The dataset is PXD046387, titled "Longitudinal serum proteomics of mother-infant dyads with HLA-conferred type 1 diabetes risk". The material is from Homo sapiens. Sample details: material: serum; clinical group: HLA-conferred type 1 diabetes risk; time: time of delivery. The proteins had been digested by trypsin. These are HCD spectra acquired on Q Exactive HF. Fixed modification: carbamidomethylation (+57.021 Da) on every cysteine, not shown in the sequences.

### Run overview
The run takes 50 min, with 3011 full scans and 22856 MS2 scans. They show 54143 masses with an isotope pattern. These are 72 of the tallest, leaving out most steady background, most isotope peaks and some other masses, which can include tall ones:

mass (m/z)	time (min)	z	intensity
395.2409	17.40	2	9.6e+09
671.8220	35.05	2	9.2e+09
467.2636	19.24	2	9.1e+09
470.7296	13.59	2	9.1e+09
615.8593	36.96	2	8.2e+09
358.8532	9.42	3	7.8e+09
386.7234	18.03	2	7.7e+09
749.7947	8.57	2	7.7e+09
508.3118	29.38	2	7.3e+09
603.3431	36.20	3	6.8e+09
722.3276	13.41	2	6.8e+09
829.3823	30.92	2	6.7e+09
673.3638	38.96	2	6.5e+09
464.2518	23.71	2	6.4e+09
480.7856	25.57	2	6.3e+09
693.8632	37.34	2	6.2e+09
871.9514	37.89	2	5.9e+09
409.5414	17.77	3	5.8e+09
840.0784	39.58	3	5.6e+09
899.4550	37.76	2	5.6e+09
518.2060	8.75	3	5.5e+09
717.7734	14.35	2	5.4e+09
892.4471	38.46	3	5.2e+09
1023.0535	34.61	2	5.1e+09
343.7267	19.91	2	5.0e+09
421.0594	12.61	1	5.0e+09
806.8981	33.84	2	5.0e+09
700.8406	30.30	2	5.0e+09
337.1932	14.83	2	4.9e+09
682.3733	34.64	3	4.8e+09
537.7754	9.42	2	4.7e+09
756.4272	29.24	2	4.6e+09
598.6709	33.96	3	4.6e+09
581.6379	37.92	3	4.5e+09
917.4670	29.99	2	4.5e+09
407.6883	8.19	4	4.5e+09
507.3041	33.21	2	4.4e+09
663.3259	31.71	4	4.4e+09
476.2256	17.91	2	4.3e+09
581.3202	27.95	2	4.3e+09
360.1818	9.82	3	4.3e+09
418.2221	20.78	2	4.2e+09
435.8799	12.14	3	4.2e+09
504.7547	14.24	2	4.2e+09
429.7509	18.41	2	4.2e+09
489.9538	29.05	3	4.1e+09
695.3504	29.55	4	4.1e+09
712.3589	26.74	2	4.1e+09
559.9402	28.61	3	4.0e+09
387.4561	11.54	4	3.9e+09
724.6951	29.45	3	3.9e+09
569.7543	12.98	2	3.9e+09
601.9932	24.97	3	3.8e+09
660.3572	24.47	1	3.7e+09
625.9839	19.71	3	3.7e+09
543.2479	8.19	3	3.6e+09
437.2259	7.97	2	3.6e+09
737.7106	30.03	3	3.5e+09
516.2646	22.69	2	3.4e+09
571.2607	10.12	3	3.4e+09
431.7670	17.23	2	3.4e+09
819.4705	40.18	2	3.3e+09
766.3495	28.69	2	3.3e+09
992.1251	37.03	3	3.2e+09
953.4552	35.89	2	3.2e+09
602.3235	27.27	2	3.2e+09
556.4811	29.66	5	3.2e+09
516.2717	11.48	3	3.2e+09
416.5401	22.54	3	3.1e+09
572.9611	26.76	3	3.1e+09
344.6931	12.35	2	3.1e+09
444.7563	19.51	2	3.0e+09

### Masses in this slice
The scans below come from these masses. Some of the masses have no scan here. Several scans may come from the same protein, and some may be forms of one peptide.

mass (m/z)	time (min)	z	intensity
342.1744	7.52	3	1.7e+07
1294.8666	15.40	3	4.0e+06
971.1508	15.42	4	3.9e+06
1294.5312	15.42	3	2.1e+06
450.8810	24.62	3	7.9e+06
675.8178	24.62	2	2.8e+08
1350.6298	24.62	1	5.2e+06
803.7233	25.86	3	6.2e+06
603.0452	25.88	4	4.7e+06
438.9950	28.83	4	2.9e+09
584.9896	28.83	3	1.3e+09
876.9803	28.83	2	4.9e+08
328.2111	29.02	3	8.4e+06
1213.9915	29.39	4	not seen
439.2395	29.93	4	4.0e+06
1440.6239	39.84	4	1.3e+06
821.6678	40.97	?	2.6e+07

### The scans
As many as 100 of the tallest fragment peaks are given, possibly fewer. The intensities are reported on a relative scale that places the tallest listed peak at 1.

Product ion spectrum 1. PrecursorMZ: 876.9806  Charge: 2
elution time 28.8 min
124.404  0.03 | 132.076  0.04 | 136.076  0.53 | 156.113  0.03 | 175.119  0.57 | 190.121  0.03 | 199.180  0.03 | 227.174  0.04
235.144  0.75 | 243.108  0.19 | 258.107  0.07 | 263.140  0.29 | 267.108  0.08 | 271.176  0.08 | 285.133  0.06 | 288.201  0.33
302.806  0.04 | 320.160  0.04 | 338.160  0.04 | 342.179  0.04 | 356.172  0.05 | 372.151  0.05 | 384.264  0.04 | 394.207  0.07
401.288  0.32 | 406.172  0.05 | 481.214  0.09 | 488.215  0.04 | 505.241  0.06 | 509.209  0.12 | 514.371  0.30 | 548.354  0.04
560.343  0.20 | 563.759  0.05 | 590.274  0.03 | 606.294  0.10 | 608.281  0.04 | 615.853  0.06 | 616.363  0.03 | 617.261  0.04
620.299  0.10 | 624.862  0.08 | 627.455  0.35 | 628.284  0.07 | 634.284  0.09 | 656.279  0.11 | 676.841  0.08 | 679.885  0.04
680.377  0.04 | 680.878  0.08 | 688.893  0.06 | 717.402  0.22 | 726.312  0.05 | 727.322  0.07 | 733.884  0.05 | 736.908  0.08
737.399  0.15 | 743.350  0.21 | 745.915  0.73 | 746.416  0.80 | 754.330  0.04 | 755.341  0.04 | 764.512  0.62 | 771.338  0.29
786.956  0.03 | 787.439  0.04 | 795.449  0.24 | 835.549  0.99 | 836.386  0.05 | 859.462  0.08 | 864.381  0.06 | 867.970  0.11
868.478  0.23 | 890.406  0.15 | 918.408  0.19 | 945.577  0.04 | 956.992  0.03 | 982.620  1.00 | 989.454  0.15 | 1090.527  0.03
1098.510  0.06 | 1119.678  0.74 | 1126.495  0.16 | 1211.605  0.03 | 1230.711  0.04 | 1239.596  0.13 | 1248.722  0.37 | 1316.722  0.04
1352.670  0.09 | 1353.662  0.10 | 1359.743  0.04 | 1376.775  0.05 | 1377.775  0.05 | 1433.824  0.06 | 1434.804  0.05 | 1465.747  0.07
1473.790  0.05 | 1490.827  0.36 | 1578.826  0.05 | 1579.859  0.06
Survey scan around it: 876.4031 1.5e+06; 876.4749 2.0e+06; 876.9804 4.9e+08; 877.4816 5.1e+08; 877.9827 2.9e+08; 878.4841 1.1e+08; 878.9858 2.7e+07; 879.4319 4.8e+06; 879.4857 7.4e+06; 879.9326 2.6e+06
Interpreted peaks:
ion	m/z
imm. Y	136.076
y1+	175.119
int(LL-CO)	199.180
int(LL)	227.174
a2+	235.144
int(GGQ)	243.108
int(QE)	258.107
b2+	263.140
int(EH)	267.108
y2-NH3+	271.176
int(HF)	285.133
y2+	288.201
b3+	320.160
int(VGGQ)	342.179
int(HFA)	356.172
int(GGQE)	372.151
y3-NH3+	384.264
y3+	401.288
b5-NH3+	488.215
b5+	505.241
y4+	514.371
y9++	560.343
b10++	563.759
y10-H2O++	615.853
b6-NH3+	617.261
b11++	620.299
y10++	624.862
y5+	627.455
b6+	634.284
b12++	676.841
y11-H2O++	679.885
y11-NH3++	680.377
y11++	688.893
y12++	717.402
y13-H2O++	736.908
y13-NH3++	737.399
a7+	743.350
y13++	745.915
y13++ isotope	746.416
y6+	764.512
b7+	771.338
y14++	795.449
y7+	835.549
parent-H2O++	867.970
parent-NH3++	868.478
b8+	918.408
y8+	982.620
b9+	989.454
a10+	1098.510
y9+	1119.678
b10+	1126.495
y10-H2O+	1230.711
b11+	1239.596
y10+	1248.722
b12+	1352.670
b12+ isotope	1353.662
y11-NH3+	1359.743
y11+	1376.775
y11+ isotope	1377.775
b13+	1465.747
y13-NH3+	1473.790
y13+	1490.827
b14+	1578.826
Match: YVGGQEHFAHLLILR
Reliability: high, 99%
Protein: Alpha-1-acid glycoprotein 1 (ORM1, P02763)

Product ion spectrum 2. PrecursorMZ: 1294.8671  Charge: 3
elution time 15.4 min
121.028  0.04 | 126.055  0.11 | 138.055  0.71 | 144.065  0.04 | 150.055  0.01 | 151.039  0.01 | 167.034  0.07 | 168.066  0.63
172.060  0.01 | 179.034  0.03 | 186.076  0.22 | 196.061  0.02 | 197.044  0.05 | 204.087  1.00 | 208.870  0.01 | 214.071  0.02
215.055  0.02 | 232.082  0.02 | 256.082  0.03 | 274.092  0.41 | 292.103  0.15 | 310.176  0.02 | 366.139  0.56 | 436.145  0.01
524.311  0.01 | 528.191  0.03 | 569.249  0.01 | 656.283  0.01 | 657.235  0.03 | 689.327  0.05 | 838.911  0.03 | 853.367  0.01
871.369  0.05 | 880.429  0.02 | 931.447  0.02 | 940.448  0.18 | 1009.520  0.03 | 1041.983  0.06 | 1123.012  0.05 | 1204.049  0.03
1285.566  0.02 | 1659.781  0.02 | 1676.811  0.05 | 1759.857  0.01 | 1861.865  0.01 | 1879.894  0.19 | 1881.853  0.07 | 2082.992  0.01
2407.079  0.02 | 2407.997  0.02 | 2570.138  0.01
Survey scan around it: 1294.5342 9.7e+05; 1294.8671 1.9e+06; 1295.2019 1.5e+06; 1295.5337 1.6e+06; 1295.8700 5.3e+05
Interpreted peaks:
ion	m/z
ox HexNAc fragment	138.055
ox HexNAc fragment	144.065
ox HexNAc-2H2O	168.066
ox HexNAc-H2O	186.076
ox HexNAc	204.087
ox NeuAc-H2O	274.092
ox NeuAc	292.103
y2+	310.176
ox HexHexNAc	366.139
y4+	524.311
ox Hex2HexNAc	528.191
b5+	569.249
b6+	656.283
ox HexHexNAcNeuAc	657.235
Y0++	838.911
b8-H2O+	853.367
b8+	871.369
Y1++	940.448
Y2++	1041.983
Y3++	1123.012
Y4++	1204.049
Y0+	1676.811
Y1+	1879.894
Y2+	2082.992
Y4+	2407.079
Match: VTACHSSQPN(HexNAc4Hex5NeuAc2)ATLYK picked at isotope +1
Reliability: fairly high, 90%
Protein: Thyroxine-binding globulin (SERPINA7, P05543)

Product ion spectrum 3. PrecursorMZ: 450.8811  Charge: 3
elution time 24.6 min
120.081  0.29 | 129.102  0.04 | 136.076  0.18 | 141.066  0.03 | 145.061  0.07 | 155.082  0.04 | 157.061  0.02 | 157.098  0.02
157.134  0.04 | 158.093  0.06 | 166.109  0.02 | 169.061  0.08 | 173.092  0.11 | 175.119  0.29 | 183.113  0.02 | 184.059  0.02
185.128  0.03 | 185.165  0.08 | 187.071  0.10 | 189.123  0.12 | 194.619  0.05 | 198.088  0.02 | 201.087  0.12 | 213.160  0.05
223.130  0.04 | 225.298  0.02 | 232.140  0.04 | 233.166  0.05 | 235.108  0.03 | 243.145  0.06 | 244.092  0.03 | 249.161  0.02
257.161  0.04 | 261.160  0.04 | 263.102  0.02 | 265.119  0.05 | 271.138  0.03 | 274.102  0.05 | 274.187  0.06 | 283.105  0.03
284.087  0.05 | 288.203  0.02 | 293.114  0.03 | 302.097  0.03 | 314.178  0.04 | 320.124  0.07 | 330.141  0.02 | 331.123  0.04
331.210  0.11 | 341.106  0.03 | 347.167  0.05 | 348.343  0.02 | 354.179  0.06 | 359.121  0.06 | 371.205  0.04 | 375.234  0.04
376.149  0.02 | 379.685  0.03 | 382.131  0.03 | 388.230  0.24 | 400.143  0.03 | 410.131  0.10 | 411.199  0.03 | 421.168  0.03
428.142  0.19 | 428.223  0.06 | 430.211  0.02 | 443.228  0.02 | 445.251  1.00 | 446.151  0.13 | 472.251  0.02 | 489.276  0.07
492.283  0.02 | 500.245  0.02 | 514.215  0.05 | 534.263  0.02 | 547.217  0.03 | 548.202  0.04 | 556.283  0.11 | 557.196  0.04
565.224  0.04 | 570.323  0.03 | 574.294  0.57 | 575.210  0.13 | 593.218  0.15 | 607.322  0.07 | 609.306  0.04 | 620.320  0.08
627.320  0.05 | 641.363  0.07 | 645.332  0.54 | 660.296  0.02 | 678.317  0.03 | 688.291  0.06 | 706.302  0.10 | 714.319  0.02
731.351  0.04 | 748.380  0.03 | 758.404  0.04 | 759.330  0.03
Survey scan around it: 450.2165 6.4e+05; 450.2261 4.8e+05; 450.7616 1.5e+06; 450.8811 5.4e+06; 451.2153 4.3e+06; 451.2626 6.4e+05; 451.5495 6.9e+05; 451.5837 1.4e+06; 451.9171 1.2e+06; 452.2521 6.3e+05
Interpreted peaks:
ion	m/z
imm. F	120.081
int(GV-CO)	129.102
b2+	145.061
int(GV)	157.098
int(LA-CO)	157.134
y1-NH3+	158.093
y3++	166.109
int(GE-H2O)	169.061
int(AE-CO)	173.092
y1+	175.119
int(LA)	185.128
int(GE)	187.071
y4++	194.619
int(AE)	201.087
y5++	223.130
int(FL-CO)	233.166
int(DF-CO)	235.108
int(GEG)	244.092
y2-NH3+	257.161
int(FL)	261.160
int(DF)	263.102
int(GGGV)	271.138
b3+	274.102
y2+	274.187
int(EGD-H2O)	284.087
int(EGD)	302.097
y3-NH3+	314.178
int(GDF)	320.124
b4+	331.123
y3+	331.210
int(GEGD)	359.121
y4-NH3+	371.205
y4+	388.230
b5-H2O+	428.142
y5-NH3+	428.223
y5+	445.251
b5+	446.151
y6-H2O+	556.283
a6+	565.224
y6+	574.294
b6-H2O+	575.210
b6+	593.218
y7-H2O+	627.320
y7+	645.332
b7-H2O+	688.291
b7+	706.302
b8-H2O+	759.330
Match: SGEGDFLAEGGGVR
Reliability: high, 99%
Protein: Fibrinogen alpha chain (FGA, P02671)

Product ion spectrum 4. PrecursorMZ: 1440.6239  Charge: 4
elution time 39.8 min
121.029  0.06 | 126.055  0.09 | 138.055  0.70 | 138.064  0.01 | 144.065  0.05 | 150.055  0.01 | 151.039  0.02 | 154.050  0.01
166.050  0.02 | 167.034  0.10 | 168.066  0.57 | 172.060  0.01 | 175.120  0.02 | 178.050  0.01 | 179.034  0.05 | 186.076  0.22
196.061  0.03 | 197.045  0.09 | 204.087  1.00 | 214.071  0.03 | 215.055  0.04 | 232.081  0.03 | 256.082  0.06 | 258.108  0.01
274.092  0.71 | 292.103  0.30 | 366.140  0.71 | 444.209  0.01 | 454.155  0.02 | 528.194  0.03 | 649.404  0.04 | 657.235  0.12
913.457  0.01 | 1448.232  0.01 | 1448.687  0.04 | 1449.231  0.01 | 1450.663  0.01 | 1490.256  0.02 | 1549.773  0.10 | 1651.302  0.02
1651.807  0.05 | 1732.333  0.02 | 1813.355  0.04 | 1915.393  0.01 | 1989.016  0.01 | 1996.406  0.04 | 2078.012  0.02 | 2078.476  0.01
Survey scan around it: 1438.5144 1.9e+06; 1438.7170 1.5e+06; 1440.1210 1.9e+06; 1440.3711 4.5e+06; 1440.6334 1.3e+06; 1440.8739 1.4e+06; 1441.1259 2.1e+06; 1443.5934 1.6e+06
Interpreted peaks: no ion series assigned
Match: unidentified

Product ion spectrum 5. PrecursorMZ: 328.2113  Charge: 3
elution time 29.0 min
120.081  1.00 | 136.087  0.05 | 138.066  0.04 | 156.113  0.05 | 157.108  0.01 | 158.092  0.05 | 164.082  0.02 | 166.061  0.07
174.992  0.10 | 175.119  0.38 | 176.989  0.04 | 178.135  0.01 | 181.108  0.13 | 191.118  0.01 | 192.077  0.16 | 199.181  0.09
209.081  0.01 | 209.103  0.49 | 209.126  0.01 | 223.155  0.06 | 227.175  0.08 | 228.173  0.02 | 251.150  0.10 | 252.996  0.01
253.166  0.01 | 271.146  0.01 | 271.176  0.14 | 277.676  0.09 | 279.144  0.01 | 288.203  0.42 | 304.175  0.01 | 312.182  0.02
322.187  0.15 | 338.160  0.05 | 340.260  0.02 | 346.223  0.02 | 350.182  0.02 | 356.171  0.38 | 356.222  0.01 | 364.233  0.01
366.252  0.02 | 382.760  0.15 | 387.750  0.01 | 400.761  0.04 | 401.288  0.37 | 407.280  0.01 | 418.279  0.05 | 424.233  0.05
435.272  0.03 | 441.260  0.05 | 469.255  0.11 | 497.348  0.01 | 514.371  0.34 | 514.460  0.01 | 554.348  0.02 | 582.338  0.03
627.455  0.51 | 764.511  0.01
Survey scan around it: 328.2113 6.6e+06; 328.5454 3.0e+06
Relative to scan 1, this peptide measures about 770.33 Da lighter. Recurring here: that scan's y1+, y2+, y3+, y4+, y5+ and y6+. Moved by the same mass: scan 1's b11+ to 469.255 (b4+ here), b12+ to 582.338 (b5+ here).
Interpreted peaks:
ion	m/z
imm. F	120.081
y1-H2O+	157.108
y1-NH3+	158.092
y1+	175.119
int(AH-CO)	181.108
a2+	191.118
int(LL-CO)	199.181
int(AH)	209.103
int(HL-CO)	223.155
int(LL)	227.175
int(HL)	251.150
y2-NH3+	271.176
y2+	288.203
int(AHL)	322.187
b3-H2O+	338.160
int(LLI)	340.260
b3+	356.171
int(HLL)	364.233
y6++	382.760
y3+	401.288
y7++	418.279
int(AHLL)	435.272
a4+	441.260
b4+	469.255
y4-NH3+	497.348
y4+	514.371
a5+	554.348
b5+	582.338
y5+	627.455
y6+	764.511
Match: FAHLLILR
Reliability: high, 99%
Protein: Alpha-1-acid glycoprotein 1 (ORM1, P02763)

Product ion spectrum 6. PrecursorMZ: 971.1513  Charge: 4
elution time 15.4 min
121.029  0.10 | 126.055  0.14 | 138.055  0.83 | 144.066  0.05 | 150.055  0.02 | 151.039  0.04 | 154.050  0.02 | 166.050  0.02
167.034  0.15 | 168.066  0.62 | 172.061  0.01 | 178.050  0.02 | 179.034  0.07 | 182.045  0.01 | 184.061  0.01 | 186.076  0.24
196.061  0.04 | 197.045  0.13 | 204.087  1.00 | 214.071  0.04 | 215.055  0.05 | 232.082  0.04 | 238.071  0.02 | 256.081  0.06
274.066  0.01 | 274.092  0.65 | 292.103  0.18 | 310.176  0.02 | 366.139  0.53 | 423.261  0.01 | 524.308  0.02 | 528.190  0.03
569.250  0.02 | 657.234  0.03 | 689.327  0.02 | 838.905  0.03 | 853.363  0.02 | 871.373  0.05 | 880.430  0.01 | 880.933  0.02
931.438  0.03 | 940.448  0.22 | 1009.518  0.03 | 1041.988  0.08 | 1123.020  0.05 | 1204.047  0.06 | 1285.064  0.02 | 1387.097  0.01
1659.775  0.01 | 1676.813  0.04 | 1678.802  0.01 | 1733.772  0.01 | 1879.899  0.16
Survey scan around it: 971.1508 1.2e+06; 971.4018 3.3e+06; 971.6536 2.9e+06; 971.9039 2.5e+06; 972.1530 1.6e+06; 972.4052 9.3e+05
Interpreted peaks:
ion	m/z
ox HexNAc fragment	138.055
ox HexNAc fragment	144.066
ox HexNAc-2H2O	168.066
ox HexNAc-H2O	186.076
ox HexNAc	204.087
ox NeuAc-H2O	274.092
ox NeuAc	292.103
y2+	310.176
ox HexHexNAc	366.139
y3+	423.261
y4+	524.308
ox Hex2HexNAc	528.190
b5+	569.250
ox HexHexNAcNeuAc	657.234
Y0++	838.905
b8-H2O+	853.363
b8+	871.373
Y1++	940.448
Y2++	1041.988
Y3++	1123.020
Y4++	1204.047
Y5++	1285.064
Y0+	1676.813
Y1+	1879.899
Match: VTACHSSQPN(HexNAc4Hex5NeuAc2)ATLYK
Reliability: fairly high, 90%
Protein: Thyroxine-binding globulin (SERPINA7, P05543)

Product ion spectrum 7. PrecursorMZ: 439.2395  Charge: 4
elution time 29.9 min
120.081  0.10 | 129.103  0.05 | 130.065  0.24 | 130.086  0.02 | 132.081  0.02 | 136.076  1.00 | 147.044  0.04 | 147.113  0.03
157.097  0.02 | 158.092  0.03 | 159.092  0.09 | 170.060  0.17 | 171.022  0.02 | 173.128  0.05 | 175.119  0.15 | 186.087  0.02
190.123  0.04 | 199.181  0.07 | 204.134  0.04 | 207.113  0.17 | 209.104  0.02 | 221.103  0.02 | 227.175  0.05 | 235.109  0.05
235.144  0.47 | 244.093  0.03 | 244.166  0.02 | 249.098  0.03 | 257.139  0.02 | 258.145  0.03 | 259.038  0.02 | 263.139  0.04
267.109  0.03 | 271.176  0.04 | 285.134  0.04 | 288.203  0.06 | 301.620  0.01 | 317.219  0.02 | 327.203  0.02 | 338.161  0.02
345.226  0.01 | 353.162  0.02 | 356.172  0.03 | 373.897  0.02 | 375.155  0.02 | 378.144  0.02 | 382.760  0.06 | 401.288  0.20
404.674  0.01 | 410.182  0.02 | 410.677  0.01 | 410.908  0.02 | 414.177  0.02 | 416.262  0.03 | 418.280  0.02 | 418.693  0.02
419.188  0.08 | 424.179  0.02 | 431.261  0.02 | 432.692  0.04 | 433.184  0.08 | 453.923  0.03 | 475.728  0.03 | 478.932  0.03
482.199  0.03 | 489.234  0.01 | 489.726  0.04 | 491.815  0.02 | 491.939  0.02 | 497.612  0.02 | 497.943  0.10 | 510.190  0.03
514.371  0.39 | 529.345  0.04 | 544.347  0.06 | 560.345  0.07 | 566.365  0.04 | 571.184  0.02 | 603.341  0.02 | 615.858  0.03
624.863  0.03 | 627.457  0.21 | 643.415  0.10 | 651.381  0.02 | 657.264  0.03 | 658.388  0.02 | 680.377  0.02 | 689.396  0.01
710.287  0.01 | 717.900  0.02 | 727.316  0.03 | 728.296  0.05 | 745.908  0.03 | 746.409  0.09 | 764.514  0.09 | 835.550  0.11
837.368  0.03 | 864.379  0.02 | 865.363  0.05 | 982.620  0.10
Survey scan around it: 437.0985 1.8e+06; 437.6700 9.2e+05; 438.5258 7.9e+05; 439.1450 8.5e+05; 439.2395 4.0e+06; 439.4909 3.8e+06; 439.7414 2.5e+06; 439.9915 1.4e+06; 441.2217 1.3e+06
Relative to scan 1, this peptide measures about 0.98 Da heavier. Recurring here: that scan's y3+, y4+, y5+, y6+, y7+, y8+, y9++ and y10++. Moved by the same mass, divided by the ion's charge: that scan's y12++ to 717.900, y13++ to 746.409.
Interpreted peaks:
ion	m/z
imm. F	120.081
int(VG-CO)	129.103
imm. Y	136.076
int(VG)	157.097
y1-NH3+	158.092
y1+	175.119
int(LL-CO)	199.181
int(AH)	209.104
int(LL)	227.175
a2+	235.144
int(GGQ(deam))	244.093
int(EH-H2O)	249.098
int(HF-CO)	257.139
b2+	263.139
int(EH)	267.109
y2-NH3+	271.176
int(HF)	285.134
y2+	288.203
int(HFA)	356.172
y9+++	373.897
y6++	382.760
y3+	401.288
int(EHF)	414.177
y7++	418.280
y12+++	478.932
y8++	491.815
y13+++	497.943
y4+	514.371
y9++	560.345
y10-H2O++	615.858
y10++	624.863
y5+	627.457
y11-H2O++	680.377
y12++	717.900
y13++	746.409
y6+	764.514
y7+	835.550
y8+	982.620
Match: YVGGQ(deam)EHFAHLLILR
Reliability: high, 98%
Protein: Alpha-1-acid glycoprotein 1 (ORM1, P02763)

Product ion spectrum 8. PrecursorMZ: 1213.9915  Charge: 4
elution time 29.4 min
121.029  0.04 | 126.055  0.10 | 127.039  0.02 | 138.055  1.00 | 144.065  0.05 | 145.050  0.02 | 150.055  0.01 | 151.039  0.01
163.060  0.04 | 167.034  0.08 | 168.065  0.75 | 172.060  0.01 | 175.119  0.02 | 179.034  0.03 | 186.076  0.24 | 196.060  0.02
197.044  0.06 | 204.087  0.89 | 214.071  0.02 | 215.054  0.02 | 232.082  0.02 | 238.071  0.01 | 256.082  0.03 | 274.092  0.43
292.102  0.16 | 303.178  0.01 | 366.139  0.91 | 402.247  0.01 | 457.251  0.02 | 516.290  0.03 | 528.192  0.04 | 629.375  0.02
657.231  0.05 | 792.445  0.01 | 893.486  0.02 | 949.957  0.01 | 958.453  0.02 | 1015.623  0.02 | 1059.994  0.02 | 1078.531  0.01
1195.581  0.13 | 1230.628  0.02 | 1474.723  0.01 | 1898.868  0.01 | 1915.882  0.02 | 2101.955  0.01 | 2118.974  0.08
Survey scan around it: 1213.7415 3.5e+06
Interpreted peaks:
ion	m/z
ox HexNAc fragment	138.055
ox HexNAc fragment	144.065
ox HexNAc-2H2O	168.065
y1+	175.119
ox HexNAc-H2O	186.076
ox HexNAc	204.087
ox NeuAc-H2O	274.092
ox NeuAc	292.102
y2+	303.178
ox HexHexNAc	366.139
y3+	402.247
y4+	516.290
ox Hex2HexNAc	528.192
y5+	629.375
ox HexHexNAcNeuAc	657.231
y6+	792.445
y7+	893.486
Y0++	958.453
Y1++	1059.994
Y1+	2118.974
Match: QDQCIYN(HexNAc6Hex7NeuAc2)TTYLNVQR picked at isotope +2
Reliability: fairly high, 90%
Protein: Alpha-1-acid glycoprotein 1 (ORM1, P02763)

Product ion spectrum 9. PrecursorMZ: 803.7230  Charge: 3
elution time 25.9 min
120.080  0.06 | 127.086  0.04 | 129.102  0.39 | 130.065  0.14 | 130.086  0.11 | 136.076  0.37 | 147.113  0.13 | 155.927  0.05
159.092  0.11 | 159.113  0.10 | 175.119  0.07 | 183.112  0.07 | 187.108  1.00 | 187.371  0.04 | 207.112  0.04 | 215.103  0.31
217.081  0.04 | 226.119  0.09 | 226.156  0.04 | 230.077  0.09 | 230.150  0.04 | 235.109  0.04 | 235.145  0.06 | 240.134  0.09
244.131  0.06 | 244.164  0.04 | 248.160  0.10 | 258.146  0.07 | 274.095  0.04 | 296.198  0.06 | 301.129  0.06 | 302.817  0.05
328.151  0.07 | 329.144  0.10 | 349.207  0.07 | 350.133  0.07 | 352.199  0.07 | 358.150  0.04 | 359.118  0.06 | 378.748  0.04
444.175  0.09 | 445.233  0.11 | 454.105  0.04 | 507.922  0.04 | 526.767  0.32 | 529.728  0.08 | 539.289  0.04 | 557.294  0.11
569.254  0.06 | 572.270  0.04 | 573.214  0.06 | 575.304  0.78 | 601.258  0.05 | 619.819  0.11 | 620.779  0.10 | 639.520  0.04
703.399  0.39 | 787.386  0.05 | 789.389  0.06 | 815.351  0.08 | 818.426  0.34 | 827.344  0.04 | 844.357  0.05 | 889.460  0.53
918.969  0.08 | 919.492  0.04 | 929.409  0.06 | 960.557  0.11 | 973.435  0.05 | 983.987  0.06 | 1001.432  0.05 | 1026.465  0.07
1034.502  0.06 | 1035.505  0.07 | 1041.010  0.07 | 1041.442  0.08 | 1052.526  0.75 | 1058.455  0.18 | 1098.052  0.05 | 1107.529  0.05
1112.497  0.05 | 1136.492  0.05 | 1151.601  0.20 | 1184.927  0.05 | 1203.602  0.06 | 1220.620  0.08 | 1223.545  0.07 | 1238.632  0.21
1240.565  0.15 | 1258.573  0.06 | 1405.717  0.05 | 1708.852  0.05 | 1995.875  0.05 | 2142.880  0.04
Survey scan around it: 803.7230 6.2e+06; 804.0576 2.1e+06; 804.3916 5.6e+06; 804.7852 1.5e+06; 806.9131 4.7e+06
Interpreted peaks:
ion	m/z
y1-H2O+	129.102
y1-NH3+	130.086
imm. Y	136.076
y1+	147.113
imm. W	159.092
a2+	187.108
int(YA-CO)	207.112
b2+	215.103
int(KP)	226.156
int(ND)	230.077
y2-H2O+	230.150
int(YA)	235.109
int(EK-H2O)	240.134
int(DK)	244.131
y2+	248.160
int(EK)	258.146
int(NW)	301.129
int(PET)	328.151
b3+	329.144
y3+	349.207
int(YAD)	350.133
y6++	352.199
int(NWG)	358.150
int(NDE)	359.118
b4+	444.175
y8++	445.233
y9++	526.767
b9++	529.728
y5-H2O+	557.294
b5+	573.214
y5+	575.304
y11++	619.819
b11-H2O++	620.779
y6+	703.399
y14-NH3++	789.389
b7+	815.351
y7+	818.426
y8+	889.460
y16++	918.969
a8+	973.435
b8+	1001.432
y9-H2O+	1034.502
y9-NH3+	1035.505
y18++	1041.010
y9+	1052.526
b9+	1058.455
y10+	1151.601
y11-H2O+	1220.620
y11+	1238.632
b11-H2O+	1240.565
b11+	1258.573
y15+	1708.852
Match: DVNDEKNWGLSVYADKPETTK
Reliability: high, 99%
Protein: Alpha-1-acid glycoprotein 1 (ORM1, P02763)

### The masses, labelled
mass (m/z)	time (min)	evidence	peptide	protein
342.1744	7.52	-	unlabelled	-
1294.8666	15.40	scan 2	VTACHSSQPN(HexNAc4Hex5NeuAc2)ATLYK picked at isotope +1	SERPINA7
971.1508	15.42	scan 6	VTACHSSQPN(HexNAc4Hex5NeuAc2)ATLYK	SERPINA7
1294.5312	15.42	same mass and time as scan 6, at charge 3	VTACHSSQPN(HexNAc4Hex5NeuAc2)ATLYK	SERPINA7
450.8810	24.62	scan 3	SGEGDFLAEGGGVR	FGA
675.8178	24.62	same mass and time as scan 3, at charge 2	SGEGDFLAEGGGVR	FGA
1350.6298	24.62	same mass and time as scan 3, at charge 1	SGEGDFLAEGGGVR	FGA
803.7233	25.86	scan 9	DVNDEKNWGLSVYADKPETTK	ORM1
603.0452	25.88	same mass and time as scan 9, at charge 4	DVNDEKNWGLSVYADKPETTK	ORM1
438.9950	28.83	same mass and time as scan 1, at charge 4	YVGGQEHFAHLLILR	ORM1
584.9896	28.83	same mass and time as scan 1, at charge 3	YVGGQEHFAHLLILR	ORM1
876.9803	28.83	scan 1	YVGGQEHFAHLLILR	ORM1
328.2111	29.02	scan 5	FAHLLILR	ORM1
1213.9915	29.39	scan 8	QDQCIYN(HexNAc6Hex7NeuAc2)TTYLNVQR picked at isotope +2	ORM1
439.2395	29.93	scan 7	YVGGQ(deam)EHFAHLLILR	ORM1
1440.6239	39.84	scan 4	unlabelled	-
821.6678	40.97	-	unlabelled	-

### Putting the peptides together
- Scans 1, 5, 7, 8 and 9: 4 peptides of Alpha-1-acid glycoprotein 1 (ORM1, P02763). These scans cover residues 87-101, 109-123 and 133-153 of its 201 residues.